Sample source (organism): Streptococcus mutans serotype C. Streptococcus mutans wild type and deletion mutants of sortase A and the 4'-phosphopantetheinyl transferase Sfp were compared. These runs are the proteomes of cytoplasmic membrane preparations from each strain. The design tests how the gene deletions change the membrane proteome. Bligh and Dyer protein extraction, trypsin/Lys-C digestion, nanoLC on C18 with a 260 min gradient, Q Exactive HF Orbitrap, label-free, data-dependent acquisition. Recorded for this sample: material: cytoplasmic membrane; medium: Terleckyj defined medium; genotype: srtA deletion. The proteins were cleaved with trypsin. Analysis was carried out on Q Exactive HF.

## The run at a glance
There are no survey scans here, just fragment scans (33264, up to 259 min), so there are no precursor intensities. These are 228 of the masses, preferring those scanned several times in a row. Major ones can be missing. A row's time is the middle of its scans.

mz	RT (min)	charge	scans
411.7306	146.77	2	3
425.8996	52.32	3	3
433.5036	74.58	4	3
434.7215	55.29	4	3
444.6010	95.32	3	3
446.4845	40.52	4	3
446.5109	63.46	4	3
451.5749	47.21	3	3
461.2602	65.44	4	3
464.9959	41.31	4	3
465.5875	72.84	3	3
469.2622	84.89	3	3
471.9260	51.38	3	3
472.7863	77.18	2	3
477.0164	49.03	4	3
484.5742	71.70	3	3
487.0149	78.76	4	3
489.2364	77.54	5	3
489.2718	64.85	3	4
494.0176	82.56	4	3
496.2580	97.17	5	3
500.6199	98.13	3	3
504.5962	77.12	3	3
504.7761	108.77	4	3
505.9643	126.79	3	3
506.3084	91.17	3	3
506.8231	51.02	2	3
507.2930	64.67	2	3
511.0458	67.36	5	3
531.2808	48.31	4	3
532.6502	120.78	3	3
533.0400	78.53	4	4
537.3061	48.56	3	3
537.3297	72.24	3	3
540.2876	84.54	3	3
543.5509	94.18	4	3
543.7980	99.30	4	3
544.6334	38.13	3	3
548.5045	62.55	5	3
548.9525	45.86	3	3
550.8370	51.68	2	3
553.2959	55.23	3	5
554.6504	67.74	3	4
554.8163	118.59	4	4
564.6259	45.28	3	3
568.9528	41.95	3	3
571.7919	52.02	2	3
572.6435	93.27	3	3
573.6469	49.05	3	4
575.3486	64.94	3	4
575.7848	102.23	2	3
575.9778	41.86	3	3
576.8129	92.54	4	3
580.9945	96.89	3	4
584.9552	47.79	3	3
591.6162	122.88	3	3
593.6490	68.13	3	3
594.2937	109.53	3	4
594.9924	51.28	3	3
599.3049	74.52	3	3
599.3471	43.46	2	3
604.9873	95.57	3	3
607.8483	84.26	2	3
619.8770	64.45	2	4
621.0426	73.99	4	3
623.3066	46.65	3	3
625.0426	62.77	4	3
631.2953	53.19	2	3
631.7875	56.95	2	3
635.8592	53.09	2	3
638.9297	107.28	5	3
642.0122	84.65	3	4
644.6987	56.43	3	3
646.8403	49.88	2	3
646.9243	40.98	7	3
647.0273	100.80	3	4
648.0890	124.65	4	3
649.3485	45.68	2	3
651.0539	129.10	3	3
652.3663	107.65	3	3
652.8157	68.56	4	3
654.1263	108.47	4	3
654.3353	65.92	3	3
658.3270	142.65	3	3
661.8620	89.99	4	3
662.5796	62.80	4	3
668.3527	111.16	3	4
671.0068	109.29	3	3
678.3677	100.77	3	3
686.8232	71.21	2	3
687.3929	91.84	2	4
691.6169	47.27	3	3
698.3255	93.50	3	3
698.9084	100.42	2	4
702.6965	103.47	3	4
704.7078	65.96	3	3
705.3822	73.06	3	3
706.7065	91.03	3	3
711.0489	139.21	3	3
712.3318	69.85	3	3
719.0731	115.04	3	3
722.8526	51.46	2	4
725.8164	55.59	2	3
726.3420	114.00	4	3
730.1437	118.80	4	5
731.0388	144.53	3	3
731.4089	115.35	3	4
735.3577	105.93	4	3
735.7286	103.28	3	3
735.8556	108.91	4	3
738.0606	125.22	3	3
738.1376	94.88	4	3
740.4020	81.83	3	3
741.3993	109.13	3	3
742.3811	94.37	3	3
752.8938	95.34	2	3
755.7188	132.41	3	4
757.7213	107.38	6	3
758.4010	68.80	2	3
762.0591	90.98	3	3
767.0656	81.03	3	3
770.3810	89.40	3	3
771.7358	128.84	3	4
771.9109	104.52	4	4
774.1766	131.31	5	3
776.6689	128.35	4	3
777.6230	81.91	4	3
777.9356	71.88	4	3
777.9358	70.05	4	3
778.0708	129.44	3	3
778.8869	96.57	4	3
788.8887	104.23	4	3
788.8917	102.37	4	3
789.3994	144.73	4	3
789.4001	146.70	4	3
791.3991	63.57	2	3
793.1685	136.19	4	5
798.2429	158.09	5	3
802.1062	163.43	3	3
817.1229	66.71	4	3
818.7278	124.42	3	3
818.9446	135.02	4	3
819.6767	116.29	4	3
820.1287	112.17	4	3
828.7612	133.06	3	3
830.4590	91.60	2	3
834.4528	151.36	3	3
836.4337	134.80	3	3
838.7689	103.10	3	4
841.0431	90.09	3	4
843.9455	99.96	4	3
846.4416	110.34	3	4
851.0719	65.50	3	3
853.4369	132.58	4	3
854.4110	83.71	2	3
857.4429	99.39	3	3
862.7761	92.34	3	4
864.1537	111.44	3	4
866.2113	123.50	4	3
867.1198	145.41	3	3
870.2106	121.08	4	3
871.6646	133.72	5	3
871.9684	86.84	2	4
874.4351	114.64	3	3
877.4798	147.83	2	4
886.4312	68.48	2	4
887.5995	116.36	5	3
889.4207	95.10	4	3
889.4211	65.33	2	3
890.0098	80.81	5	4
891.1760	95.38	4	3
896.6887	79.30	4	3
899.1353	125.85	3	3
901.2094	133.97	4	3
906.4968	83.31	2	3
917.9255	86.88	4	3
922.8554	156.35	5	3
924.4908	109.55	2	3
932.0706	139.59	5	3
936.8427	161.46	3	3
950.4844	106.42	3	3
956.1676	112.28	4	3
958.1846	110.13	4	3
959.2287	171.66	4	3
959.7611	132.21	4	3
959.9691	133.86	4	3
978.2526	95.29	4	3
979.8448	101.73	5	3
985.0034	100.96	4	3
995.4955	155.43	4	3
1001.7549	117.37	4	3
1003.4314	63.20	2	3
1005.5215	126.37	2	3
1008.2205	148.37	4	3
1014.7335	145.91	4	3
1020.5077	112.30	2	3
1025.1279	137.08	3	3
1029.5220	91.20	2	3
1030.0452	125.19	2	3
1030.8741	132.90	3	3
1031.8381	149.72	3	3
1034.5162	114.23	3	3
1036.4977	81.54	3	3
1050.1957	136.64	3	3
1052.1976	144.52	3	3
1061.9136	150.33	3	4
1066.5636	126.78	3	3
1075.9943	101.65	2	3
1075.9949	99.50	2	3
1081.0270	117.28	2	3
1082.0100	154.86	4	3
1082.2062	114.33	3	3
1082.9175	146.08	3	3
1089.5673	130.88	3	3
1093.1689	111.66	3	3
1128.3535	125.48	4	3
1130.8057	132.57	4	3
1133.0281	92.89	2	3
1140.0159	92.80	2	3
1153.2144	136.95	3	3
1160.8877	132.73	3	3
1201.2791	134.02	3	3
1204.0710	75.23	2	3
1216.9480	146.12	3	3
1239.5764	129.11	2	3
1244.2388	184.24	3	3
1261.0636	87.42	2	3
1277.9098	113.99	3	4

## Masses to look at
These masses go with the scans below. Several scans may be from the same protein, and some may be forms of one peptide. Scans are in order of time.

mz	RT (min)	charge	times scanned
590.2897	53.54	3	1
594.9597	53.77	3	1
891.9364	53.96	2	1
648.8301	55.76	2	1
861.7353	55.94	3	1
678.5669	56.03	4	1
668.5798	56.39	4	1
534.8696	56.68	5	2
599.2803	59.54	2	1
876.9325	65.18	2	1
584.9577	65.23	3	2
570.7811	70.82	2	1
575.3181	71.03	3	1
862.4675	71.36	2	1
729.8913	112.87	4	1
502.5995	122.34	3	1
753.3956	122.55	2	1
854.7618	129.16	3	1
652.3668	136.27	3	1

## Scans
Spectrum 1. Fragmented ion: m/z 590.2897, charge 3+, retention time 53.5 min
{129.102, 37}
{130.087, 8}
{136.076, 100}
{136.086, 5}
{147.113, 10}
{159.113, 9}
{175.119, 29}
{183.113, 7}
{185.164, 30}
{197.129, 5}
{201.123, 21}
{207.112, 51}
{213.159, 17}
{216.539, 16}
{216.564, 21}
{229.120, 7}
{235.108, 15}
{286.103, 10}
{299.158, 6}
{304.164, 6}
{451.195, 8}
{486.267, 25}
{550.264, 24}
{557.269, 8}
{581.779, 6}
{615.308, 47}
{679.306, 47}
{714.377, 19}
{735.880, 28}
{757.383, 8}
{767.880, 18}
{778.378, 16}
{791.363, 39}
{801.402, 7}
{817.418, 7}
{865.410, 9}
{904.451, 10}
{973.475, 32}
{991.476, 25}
Peak labels: 136.076 imm. Y; 207.112 a2; 679.306 y5; 615.308 y5-CH4SO; 791.363 b7; 973.475 b9-H2O; 175.119 y1; 735.880 y13-CH4SO++; 991.476 b9; 486.267 y4-CH4SO; 550.264 y4; 201.123 int. LS; 714.377 y6-CH4SO; 767.880 y13++; 778.378 y6; 235.108 b2; 904.451 b8; 865.410 y7; 451.195 y3; 183.113 int. LS-H2O; 229.120 int. LD; 304.164 y2
Candidate: AYLDRGDLSVEVM(ox)ER 0.99
From: Glucose-1-phosphate thymidylyltransferase (rmlA, P95778)

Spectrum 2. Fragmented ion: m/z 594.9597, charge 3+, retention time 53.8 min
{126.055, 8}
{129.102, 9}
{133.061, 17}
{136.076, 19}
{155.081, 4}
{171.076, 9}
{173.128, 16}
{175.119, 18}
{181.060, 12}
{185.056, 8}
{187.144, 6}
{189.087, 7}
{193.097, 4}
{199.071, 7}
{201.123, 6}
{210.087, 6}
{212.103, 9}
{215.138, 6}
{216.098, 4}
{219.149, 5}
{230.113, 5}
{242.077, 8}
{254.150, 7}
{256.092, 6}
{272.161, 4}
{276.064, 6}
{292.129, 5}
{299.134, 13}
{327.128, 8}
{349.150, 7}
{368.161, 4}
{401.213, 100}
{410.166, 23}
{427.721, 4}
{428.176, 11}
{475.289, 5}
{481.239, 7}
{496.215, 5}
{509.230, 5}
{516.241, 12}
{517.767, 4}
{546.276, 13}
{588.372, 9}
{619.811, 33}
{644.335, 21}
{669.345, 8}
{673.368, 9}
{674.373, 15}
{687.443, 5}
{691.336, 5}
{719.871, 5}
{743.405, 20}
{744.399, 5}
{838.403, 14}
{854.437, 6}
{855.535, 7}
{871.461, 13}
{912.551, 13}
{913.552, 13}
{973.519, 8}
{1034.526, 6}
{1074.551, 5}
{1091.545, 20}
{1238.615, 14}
Peak labels: 401.213 y3; 619.811 y10++; 644.335 y5; 743.405 y6; 1091.545 y9; 136.076 imm. Y; 175.119 y1; 173.128 int. TV-CO; 1238.615 y10; 871.461 y7; 546.276 y9++; 516.241 y4; 428.176 b5-H2O; 212.103 int. GAT-H2O; 669.345 y11++; 327.128 b4-H2O; 189.087 a2; 349.150 int. GYQ; 254.150 int. ATV-H2O; 199.071 b2-H2O; 201.123 int. TV; 854.437 y7-NH3; 1034.526 y8; 256.092 b3-H2O; 496.215 int. FGYQ; 292.129 int. YQ; 719.871 y12++; 230.113 int. GAT; 517.767 y8++; 427.721 y7-NH3++; 368.161 int. FGY; 216.098 int. SGA; 272.161 int. ATV
Candidate: ESGATVFGYQVKDPER 0.99
From: Glucose-1-phosphate thymidylyltransferase (rmlA, P95778)

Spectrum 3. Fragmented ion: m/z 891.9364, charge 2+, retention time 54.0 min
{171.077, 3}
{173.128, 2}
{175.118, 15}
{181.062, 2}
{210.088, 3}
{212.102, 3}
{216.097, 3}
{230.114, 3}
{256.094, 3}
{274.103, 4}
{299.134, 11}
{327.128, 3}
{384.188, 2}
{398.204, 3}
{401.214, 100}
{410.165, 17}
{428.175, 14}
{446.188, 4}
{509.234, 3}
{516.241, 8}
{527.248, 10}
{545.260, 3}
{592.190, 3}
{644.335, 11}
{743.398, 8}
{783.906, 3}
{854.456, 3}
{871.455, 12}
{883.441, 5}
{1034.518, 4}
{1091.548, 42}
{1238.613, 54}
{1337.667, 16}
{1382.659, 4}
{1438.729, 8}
The same neutral mass as scan 2, at another charge and at about the same time. Shared peaks include that scan's y3, y4, y5, y6, y7, y8, y9 and y10.
Peak labels: 401.214 y3; 1238.613 y10; 1091.548 y9; 175.118 y1; 428.175 b5-H2O; 871.455 y7; 644.335 y5; 527.248 b6-H2O; 516.241 y4; 1438.729 y12; 743.398 y6; 274.103 b3; 1034.518 y8; 446.188 b5; 1382.659 b13; 212.102 int. GAT-H2O; 327.128 b4-H2O; 256.094 b3-H2O; 545.260 b6; 230.114 int. GAT; 216.097 int. SGA; 384.188 y3-NH3
Candidate: ESGATVFGYQVKDPER 0.99
From: Glucose-1-phosphate thymidylyltransferase (rmlA, P95778)

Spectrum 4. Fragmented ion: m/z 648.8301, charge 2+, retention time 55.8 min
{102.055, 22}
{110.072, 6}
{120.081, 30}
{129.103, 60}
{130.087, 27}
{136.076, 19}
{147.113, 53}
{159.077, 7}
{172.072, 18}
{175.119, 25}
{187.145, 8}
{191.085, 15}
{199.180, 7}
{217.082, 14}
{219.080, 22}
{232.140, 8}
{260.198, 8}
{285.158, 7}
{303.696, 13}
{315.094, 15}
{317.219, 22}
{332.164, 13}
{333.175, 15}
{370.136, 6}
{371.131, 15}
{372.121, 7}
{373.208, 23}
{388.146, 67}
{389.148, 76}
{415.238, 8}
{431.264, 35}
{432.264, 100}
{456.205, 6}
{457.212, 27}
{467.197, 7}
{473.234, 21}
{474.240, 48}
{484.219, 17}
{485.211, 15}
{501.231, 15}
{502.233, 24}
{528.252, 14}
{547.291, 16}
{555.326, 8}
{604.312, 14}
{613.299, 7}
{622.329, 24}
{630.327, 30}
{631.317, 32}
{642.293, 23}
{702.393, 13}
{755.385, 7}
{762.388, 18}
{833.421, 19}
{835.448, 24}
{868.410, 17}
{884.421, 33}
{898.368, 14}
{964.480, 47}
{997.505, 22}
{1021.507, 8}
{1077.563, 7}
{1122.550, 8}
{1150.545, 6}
Peak labels: 129.103 y1-H2O; 147.113 y1; 474.240 b8-NH3++; 964.480 b8; 120.081 imm. F; 130.087 y1-NH3; 102.055 imm. E; 333.175 y3; 702.393 b6; 555.326 b5; 1122.550 y10-H2O; 1021.507 b9; 1150.545 b10
Candidate: RAIDVFFDGEK 0.99
From: pyridoxal kinase (thiD, Q8DWH0)

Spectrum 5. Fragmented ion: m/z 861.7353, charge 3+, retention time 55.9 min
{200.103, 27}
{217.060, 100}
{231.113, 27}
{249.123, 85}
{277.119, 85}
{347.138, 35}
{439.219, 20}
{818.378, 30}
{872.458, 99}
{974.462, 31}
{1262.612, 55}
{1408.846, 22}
Peak labels: 277.119 b2; 249.123 a2; 974.462 y8; 818.378 y6; 200.103 int. QA; 439.219 y3
Candidate: EFVYQAIQHSDQYGVNQHYEK 0.60
From: pyridoxal kinase (thiD, Q8DWH0), if the peptide is right

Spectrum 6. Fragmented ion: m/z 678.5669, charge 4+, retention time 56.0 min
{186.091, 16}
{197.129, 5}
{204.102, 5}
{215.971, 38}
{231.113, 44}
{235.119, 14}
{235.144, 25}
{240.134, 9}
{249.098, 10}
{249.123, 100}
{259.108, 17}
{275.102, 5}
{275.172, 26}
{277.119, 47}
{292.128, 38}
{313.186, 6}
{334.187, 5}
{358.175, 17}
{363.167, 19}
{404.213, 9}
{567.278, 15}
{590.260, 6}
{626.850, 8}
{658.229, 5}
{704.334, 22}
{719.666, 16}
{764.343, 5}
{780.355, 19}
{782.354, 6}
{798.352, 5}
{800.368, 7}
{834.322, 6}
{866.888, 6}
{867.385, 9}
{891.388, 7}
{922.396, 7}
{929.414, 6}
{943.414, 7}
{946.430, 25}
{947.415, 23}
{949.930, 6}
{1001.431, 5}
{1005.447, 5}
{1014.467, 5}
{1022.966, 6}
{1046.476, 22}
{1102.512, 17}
Peak labels: 249.123 a2; 277.119 b2; 292.128 int. YQ; 275.172 y2; 946.430 y7; 704.334 y5; 363.167 int. YQA; 1102.512 y9; 358.175 b3-H2O; 259.108 b2-H2O; 567.278 y4; 867.385 y14++ iso1; 404.213 y3; 922.396 y15-NH3++; 929.414 y7-NH3; 866.888 y14++; 313.186 int. QAI; 1022.966 y17++; 1014.467 y17-NH3++; 798.352 y13++
Candidate: EFVYQAIQHSDQYGVNQHYEKQ 0.90
From: pyridoxal kinase (thiD, Q8DWH0)

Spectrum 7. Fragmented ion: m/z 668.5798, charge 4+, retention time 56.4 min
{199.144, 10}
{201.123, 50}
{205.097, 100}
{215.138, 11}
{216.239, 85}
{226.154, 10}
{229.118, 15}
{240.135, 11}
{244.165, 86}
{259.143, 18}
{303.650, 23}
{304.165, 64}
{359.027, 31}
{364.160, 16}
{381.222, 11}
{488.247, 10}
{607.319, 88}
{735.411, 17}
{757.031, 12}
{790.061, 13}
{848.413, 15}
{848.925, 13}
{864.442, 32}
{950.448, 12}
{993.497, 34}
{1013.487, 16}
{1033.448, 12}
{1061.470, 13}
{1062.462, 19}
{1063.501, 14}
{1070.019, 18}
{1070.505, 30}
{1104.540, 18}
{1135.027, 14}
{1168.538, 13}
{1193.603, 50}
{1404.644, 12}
Peak labels: 205.097 b2; 607.319 y5; 244.165 y2; 304.165 b3; 1193.603 y10; 201.123 int. IS; 993.497 y8; 864.442 y7; 1070.505 y18++; 735.411 y6; 364.160 int. PEH; 229.118 int. VE; 1135.027 y19++; 790.061 y20+++; 757.031 y19+++; 381.222 y3; 226.154 y2-H2O; 488.247 y8-H2O++; 199.144 int. VV
Candidate: FGVVEFDNDRN(deam)AISIEEKPEHPK 0.50; alternatively FGVVEFDN(deam)DRNAISIEEKPEHPK 0.35; alternatively FGVVEFDNDRNAISIEEKPEHPK picked at isotope +1 0.05
From: Glucose-1-phosphate thymidylyltransferase (rmlA, P95778)

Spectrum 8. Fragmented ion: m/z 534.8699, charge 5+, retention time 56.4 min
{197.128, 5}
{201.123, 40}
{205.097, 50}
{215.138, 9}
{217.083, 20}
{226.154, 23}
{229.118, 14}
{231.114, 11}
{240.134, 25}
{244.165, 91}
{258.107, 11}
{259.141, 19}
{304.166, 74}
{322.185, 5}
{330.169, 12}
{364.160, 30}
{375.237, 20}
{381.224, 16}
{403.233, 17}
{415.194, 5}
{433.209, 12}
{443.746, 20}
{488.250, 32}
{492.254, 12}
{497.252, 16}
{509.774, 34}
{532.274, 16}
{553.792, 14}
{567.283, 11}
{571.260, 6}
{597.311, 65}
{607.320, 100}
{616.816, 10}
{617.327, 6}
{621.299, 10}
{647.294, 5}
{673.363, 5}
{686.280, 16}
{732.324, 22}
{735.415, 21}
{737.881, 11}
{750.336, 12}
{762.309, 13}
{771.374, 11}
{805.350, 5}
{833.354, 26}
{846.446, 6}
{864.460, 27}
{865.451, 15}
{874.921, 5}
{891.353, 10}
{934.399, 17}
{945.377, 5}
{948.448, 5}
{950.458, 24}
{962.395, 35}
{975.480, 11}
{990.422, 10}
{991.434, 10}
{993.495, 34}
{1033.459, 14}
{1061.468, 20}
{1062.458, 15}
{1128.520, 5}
Peak labels: 607.320 y5; 244.165 y2; 304.166 b3; 597.311 y10++; 205.097 b2; 201.123 int. IS; 993.495 y8; 488.250 y8-H2O++; 364.160 int. PEH; 864.460 y7; 226.154 y2-H2O; 735.415 y6; 375.237 a4; 403.233 b4; 381.224 y3; 497.252 y8++; 532.274 b5; 229.118 int. VE; 553.792 y9++; 492.254 y4-H2O; 737.881 y13-NH3++; 975.480 y8-H2O; 846.446 y7-H2O; 647.294 b11++
Candidate: FGVVEFDNDRNAISIEEKPEHPK 0.99
From: Glucose-1-phosphate thymidylyltransferase (rmlA, P95778)

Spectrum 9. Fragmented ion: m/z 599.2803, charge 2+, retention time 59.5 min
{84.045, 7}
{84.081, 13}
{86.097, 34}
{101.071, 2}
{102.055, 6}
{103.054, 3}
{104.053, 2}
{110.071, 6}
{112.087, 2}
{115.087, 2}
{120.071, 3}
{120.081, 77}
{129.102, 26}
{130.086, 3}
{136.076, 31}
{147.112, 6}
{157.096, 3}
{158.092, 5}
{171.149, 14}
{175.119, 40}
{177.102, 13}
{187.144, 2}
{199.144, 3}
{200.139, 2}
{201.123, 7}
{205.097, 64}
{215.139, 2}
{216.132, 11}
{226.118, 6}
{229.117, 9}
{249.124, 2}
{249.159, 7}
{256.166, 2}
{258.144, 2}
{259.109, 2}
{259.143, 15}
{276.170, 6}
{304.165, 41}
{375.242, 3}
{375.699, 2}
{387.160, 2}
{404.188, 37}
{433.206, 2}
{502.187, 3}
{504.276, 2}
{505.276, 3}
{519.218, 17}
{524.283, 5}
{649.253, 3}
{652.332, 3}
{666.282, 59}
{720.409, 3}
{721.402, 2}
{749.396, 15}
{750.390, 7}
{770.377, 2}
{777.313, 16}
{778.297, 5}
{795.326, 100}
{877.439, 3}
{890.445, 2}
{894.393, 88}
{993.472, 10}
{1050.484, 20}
Peak labels: 795.326 y6; 894.393 y7; 120.081 imm. F; 205.097 b2; 666.282 y5; 304.165 b3; 175.119 y1; 404.188 y3; 129.102 int. GV-CO; 1050.484 y9; 519.218 y4; 777.313 y6-H2O; 171.149 int. VV-CO; 177.102 a2; 993.472 y8; 229.117 int. VE; 84.045 imm. E-H2O; 201.123 int. VE-CO; 102.055 imm. E; 276.170 a3; 158.092 y1-NH3; 778.297 y6-NH3; 199.144 int. VV; 157.096 int. GV; 649.253 y5-NH3; 502.187 y4-NH3; 256.166 int. GVV; 112.087 imm. R-NH3; 387.160 y3-NH3
Candidate: FGVVEFDNDR 0.99
From: Glucose-1-phosphate thymidylyltransferase (rmlA, P95778)

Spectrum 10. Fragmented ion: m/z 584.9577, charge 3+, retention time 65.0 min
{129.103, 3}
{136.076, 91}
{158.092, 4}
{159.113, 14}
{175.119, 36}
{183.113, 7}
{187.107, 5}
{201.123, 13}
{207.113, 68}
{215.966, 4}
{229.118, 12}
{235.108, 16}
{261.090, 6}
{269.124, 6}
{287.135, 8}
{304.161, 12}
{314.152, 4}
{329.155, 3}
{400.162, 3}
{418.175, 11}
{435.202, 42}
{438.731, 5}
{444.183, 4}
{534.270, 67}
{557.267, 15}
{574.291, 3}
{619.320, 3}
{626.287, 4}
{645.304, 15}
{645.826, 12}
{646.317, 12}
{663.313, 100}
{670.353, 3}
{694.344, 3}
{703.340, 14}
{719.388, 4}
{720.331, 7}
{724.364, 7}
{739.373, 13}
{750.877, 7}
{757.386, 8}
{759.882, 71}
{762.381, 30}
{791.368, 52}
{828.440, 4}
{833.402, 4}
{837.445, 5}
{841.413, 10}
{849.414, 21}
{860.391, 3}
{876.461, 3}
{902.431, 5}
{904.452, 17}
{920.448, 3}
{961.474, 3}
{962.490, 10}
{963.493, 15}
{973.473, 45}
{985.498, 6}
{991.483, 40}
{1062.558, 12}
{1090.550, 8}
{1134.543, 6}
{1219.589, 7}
Relative to scan 1, the neutral mass is about 16.00 Da lighter. Shared peaks include scan 1's b2, b7, b8, b9, y1 and y2. Moved by the same mass: that scan's y3 to 435.202, y4 to 534.270, y5 to 663.313, y6 to 762.381, y7 to 849.414.
Peak labels: 663.313 y5; 136.076 imm. Y; 759.882 y13++; 207.113 a2; 534.270 y4; 791.368 b7; 973.473 b9-H2O; 435.202 y3; 991.483 b9; 175.119 y1; 762.381 y6; 849.414 y7; 904.452 b8; 235.108 b2; 645.304 y5-H2O; 963.493 a9; 159.113 int. SV-CO; 703.340 y12++; 201.123 int. LS; 1062.558 a10; 304.161 y2; 645.826 y11++; 229.118 int. LD; 418.175 y3-NH3; 841.413 y14++; 962.490 y8; 287.135 y2-NH3; 1090.550 b10; 183.113 int. LS-H2O; 1219.589 b11; 750.877 y13-H2O++; 261.090 int. ME; 1134.543 y10; 187.107 int. SV; 158.092 y1-NH3; 444.183 int. DRGD; 876.461 a8; 329.155 int. DRG; 619.320 b5
Candidate: AYLDRGDLSVEVMER 0.99
From: Glucose-1-phosphate thymidylyltransferase (rmlA, P95778)

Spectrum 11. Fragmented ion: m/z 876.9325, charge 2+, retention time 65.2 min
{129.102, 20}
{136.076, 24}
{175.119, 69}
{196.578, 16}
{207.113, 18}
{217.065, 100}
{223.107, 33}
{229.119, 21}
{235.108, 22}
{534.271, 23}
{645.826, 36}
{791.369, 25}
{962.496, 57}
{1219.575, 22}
The same neutral mass as scan 10, at another charge and at about the same time. The peaks in common include scan 10's b2, b7, y1, y4, y8 and y11++.
Peak labels: 175.119 y1; 962.496 y8; 645.826 y11++; 791.369 b7; 136.076 imm. Y; 534.271 y4; 235.108 b2; 229.119 int. LD; 207.113 a2
Candidate: AYLDRGDLSVEVMER 0.90
From: Glucose-1-phosphate thymidylyltransferase (rmlA, P95778)

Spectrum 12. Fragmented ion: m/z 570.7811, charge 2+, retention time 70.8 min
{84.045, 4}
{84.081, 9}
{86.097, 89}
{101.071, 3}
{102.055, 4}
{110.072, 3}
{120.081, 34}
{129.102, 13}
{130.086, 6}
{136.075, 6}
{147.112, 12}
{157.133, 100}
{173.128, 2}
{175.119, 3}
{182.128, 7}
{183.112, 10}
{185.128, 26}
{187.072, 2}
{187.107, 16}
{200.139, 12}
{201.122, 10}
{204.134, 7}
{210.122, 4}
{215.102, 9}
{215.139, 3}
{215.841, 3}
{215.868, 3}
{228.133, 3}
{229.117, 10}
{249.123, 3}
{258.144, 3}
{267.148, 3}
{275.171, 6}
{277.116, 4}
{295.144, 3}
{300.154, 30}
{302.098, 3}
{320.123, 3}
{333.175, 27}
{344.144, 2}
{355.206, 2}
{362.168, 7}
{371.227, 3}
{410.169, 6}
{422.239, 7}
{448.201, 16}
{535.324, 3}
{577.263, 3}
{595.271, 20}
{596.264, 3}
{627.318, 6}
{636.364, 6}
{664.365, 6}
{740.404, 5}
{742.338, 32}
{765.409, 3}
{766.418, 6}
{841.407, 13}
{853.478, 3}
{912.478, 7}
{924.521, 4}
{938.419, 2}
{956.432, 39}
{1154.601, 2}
Peak labels: 157.133 a2; 86.097 imm. L/I; 956.432 y8; 120.081 imm. F; 742.338 y6; 300.154 b3; 333.175 y3; 185.128 b2; 595.271 y5; 448.201 y4; 187.107 int. DV-CO; 129.102 y1-H2O; 841.407 y7; 147.112 y1; 201.122 int. ID-CO; 229.117 int. ID; 84.081 imm. K-NH3; 215.102 int. DV; 362.168 int. DVF; 410.169 int. FFD; 130.086 y1-NH3; 102.055 imm. E; 84.045 imm. E-H2O; 267.148 int. FF-CO; 258.144 y2-H2O; 577.263 y5-H2O; 320.123 int. FDG; 302.098 int. DGE; 295.144 int. FF; 187.072 int. GE; 938.419 y8-H2O
Candidate: AIDVFFDGEK 0.99
From: pyridoxal kinase (thiD, Q8DWH0)

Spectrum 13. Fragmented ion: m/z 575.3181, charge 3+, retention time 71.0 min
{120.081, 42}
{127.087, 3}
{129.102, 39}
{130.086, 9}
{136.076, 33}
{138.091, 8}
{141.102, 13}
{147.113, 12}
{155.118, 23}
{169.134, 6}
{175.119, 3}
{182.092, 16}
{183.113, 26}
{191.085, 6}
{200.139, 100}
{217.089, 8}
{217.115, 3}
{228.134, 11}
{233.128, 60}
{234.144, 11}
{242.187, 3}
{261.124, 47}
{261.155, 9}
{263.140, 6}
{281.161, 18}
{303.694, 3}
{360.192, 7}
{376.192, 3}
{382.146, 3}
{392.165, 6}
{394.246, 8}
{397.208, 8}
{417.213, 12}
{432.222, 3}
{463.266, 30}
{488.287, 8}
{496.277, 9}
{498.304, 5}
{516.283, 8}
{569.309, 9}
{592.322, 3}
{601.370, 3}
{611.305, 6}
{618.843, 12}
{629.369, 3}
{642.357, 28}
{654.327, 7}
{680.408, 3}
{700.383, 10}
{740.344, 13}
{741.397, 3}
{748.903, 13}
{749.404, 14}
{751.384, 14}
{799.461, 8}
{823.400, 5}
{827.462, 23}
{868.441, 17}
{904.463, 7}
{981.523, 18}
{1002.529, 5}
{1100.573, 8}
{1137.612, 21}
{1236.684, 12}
Peak labels: 200.139 a2; 129.102 y1-H2O; 136.076 imm. Y; 1137.612 y10; 981.523 y8; 868.441 y7; 749.404 y13++ iso1; 740.344 y6; 748.903 y13++; 417.213 int. PYVG; 1236.684 y11; 618.843 y11++; 147.113 y1; 228.134 b2; 234.144 y2; 700.383 y12++; 496.277 y4; 130.086 y1-NH3; 569.309 y10++; 397.208 y3; 516.283 int. PYVGV; 360.192 int. PYV; 611.305 y5; 629.369 int. PYVGVL; 217.115 y2-NH3
Candidate: NLPYVGVLKEDVYSK 0.90
From: Hypoxanthine-guanine phosphoribosyltransferase (hpt, Q8DWM8)

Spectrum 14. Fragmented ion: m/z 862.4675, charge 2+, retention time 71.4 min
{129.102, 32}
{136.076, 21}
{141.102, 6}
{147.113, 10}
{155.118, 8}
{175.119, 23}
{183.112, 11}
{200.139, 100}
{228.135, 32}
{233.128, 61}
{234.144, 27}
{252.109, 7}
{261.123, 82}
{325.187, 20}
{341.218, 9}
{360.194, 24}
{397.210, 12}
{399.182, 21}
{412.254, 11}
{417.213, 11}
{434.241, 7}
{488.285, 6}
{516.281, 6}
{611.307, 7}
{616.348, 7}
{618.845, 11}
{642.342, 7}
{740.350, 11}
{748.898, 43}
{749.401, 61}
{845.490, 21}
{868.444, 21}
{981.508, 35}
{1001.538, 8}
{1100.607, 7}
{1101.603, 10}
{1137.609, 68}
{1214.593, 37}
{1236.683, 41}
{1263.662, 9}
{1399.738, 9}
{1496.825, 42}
The same neutral mass as scan 13, in a different charge state and at about the same time. Recurring here: that scan's y5, y6, y7, y8, y10, y11, y11++ and y13++.
Peak labels: 200.139 a2; 261.123 int. PY; 1137.609 y10; 749.401 y13++ iso1; 233.128 int. PY-CO; 748.898 y13++; 1496.825 y13; 1236.683 y11; 981.508 y8; 228.135 b2; 129.102 y1-H2O; 234.144 y2; 360.194 int. PYV; 868.444 y7; 136.076 imm. Y; 325.187 b3; 397.210 y3; 618.845 y11++; 417.213 int. PYVG; 740.350 y6; 147.113 y1; 1399.738 y12; 611.307 y5; 516.281 int. PYVGV
Candidate: NLPYVGVLKEDVYSK 0.99
From: Hypoxanthine-guanine phosphoribosyltransferase (hpt, Q8DWM8)

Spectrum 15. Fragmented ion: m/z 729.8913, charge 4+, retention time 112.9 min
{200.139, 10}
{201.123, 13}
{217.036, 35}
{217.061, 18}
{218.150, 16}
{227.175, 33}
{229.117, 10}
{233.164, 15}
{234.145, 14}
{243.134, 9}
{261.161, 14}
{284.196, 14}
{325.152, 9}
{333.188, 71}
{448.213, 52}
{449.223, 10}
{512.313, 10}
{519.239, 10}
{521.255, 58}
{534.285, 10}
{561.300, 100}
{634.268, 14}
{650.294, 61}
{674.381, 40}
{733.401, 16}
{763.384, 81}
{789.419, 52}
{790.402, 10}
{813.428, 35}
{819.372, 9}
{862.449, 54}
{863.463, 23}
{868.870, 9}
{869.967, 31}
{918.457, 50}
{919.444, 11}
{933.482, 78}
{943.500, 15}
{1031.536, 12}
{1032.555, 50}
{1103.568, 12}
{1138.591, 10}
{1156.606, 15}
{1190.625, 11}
Peak labels: 561.300 y5; 333.188 y3; 448.213 y4; 789.419 y7; 918.457 y8; 674.381 y6; 813.428 b14++; 227.175 b2; 869.967 b15++; 943.500 b16++; 1031.536 y9
Candidate: ILKDVDTNIENRDVIFIEDIIDTGR 0.90
From: Hypoxanthine-guanine phosphoribosyltransferase (hpt, Q8DWM8)
Likely also present: IIGIDLGTTNSAVAVLEGTESK, 3+, precursor 730.06. Ions: 234.145 y2; 284.196 b3; 521.255 y5; 650.294 y6; 763.384 y7; 862.449 y8; 933.482 y9; 1032.555 y10; 1190.625 y12

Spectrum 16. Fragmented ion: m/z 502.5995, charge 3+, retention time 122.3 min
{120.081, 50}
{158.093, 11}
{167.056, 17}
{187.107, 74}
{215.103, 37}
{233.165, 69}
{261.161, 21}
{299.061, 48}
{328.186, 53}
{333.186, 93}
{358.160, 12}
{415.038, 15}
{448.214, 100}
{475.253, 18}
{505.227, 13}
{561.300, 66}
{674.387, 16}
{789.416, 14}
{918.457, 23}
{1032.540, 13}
Relative to scan 15, this peptide measures about 1410.76 Da lighter. Shared peaks include that scan's y3, y4, y5, y6, y7 and y8.
Peak labels: 448.214 y4; 333.186 y3; 187.107 a2; 233.165 int. IF-CO; 561.300 y5; 328.186 b3; 120.081 imm. F; 215.103 b2; 918.457 y8; 261.161 int. IF; 475.253 b4; 674.387 y6; 789.416 y7; 505.227 int. FIED; 358.160 int. IED; 158.093 y1-NH3
Candidate: DVIFIEDIIDTGR 0.99
From: Hypoxanthine-guanine phosphoribosyltransferase (hpt, Q8DWM8)

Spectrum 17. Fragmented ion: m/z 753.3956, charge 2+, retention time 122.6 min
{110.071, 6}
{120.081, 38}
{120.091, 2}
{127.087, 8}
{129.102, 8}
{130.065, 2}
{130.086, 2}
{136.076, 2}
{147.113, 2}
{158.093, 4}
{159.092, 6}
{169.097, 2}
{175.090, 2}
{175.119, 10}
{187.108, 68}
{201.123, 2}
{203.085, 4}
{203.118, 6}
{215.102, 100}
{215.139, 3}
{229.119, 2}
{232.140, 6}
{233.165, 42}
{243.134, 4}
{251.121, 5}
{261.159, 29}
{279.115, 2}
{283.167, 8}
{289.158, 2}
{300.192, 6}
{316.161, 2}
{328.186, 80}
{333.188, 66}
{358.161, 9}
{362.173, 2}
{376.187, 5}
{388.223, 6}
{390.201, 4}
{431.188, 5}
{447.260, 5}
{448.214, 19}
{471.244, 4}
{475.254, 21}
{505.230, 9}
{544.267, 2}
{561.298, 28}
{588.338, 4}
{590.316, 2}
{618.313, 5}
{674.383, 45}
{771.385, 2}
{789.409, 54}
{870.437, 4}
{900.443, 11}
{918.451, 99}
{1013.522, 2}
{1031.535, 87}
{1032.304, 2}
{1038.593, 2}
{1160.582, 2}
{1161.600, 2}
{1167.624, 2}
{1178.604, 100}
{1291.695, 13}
Same neutral mass as scan 16, in a different charge state and at about the same time. Recurring here: scan 16's b3, b4, y3, y4, y5, y6, y7 and y8.
Peak labels: 1178.604 y10; 215.102 b2; 918.451 y8; 1031.535 y9; 328.186 b3; 187.108 a2; 333.188 y3; 789.409 y7; 674.383 y6; 233.165 int. IF-CO; 120.081 imm. F; 261.159 int. IF; 561.298 y5; 475.254 b4; 448.214 y4; 1291.695 y11; 900.443 y8-H2O; 175.119 y1; 505.230 int. FIED; 358.161 int. IED; 300.192 a3; 232.140 y2; 447.260 a4; 431.188 y4-NH3; 158.093 y1-NH3; 471.244 int. IEDI; 588.338 b5; 390.201 int. FIE; 243.134 int. IE; 215.139 int. IE-CO; 229.119 int. DI; 316.161 y3-NH3; 201.123 int. DI-CO; 1013.522 y9-H2O; 544.267 y5-NH3
Candidate: DVIFIEDIIDTGR 0.99
From: Hypoxanthine-guanine phosphoribosyltransferase (hpt, Q8DWM8)

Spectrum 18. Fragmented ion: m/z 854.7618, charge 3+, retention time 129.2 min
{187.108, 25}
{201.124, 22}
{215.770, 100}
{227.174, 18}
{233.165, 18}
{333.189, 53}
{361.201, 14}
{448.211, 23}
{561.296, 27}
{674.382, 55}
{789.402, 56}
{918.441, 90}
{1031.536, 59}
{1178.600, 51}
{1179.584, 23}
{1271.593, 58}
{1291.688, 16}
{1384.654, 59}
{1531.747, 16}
Compared with scan 15, the neutral mass is about 354.27 Da lighter. The peaks in common include that scan's y3, y4, y5, y6, y7, y8 and y9.
Peak labels: 918.441 y8; 1031.536 y9; 1384.654 b12; 1271.593 b11; 789.402 y7; 674.382 y6; 333.189 y3; 1178.600 y10; 561.296 y5; 187.108 a2; 448.211 y4; 227.174 int. II; 1291.688 y11; 1531.747 b13
Candidate: DVDTNIENRDVIFIEDIIDTGR 0.90
From: Hypoxanthine-guanine phosphoribosyltransferase (hpt, Q8DWM8)

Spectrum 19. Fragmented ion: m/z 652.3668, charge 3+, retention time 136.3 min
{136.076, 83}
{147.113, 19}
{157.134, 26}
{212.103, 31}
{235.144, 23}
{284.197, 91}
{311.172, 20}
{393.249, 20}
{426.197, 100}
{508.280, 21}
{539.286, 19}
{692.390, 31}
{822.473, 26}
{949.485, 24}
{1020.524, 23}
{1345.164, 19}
Peak labels: 426.197 int. PNVD; 284.197 b3; 692.390 y6; 212.103 int. PN; 822.473 b8; 949.485 y8; 1020.524 y9; 508.280 y4; 393.249 y3; 311.172 int. PNV; 539.286 int. PNVDI; 147.113 y1
Candidate: LGLLPNVDIAEQALDFVK 0.90
From: pyridoxal kinase (thiD, Q8DWH0)

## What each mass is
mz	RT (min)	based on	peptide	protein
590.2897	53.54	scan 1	AYLDRGDLSVEVM(ox)ER	rmlA
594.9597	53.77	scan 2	ESGATVFGYQVKDPER	rmlA
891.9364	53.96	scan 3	ESGATVFGYQVKDPER	rmlA
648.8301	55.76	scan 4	RAIDVFFDGEK	thiD
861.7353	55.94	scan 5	EFVYQAIQHSDQYGVNQHYEK (uncertain)	thiD, if the peptide is right
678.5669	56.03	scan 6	EFVYQAIQHSDQYGVNQHYEKQ	thiD
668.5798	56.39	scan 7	FGVVEFDNDRN(deam)AISIEEKPEHPK (modification uncertain)	rmlA
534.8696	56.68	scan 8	FGVVEFDNDRNAISIEEKPEHPK	rmlA
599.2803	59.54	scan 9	FGVVEFDNDR	rmlA
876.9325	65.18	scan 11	AYLDRGDLSVEVMER	rmlA
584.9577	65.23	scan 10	AYLDRGDLSVEVMER	rmlA
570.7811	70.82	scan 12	AIDVFFDGEK	thiD
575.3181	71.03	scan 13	NLPYVGVLKEDVYSK	hpt
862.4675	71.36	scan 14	NLPYVGVLKEDVYSK	hpt
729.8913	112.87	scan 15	ILKDVDTNIENRDVIFIEDIIDTGR	hpt
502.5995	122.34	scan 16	DVIFIEDIIDTGR	hpt
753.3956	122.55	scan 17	DVIFIEDIIDTGR	hpt
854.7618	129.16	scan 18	DVDTNIENRDVIFIEDIIDTGR	hpt
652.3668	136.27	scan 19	LGLLPNVDIAEQALDFVK	thiD

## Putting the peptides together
- Scans 1, 2, 3, 7, 8, 9, 10 and 11: 4 peptides of Glucose-1-phosphate thymidylyltransferase (rmlA, P95778). These scans cover residues 127-165 and 203-217 of its 289 residues.
- Scans 4, 6, 12 and 19: 4 peptides of pyridoxal kinase (thiD, Q8DWH0). These scans cover residues 76-93, 181-191 and 234-255 of its 255 residues. Scan 5 may belong here too.
- Scans 13, 14, 15, 16, 17 and 18: 4 peptides of Hypoxanthine-guanine phosphoribosyltransferase (hpt, Q8DWM8). These scans cover residues 82-106 and 166-180 of its 180 residues.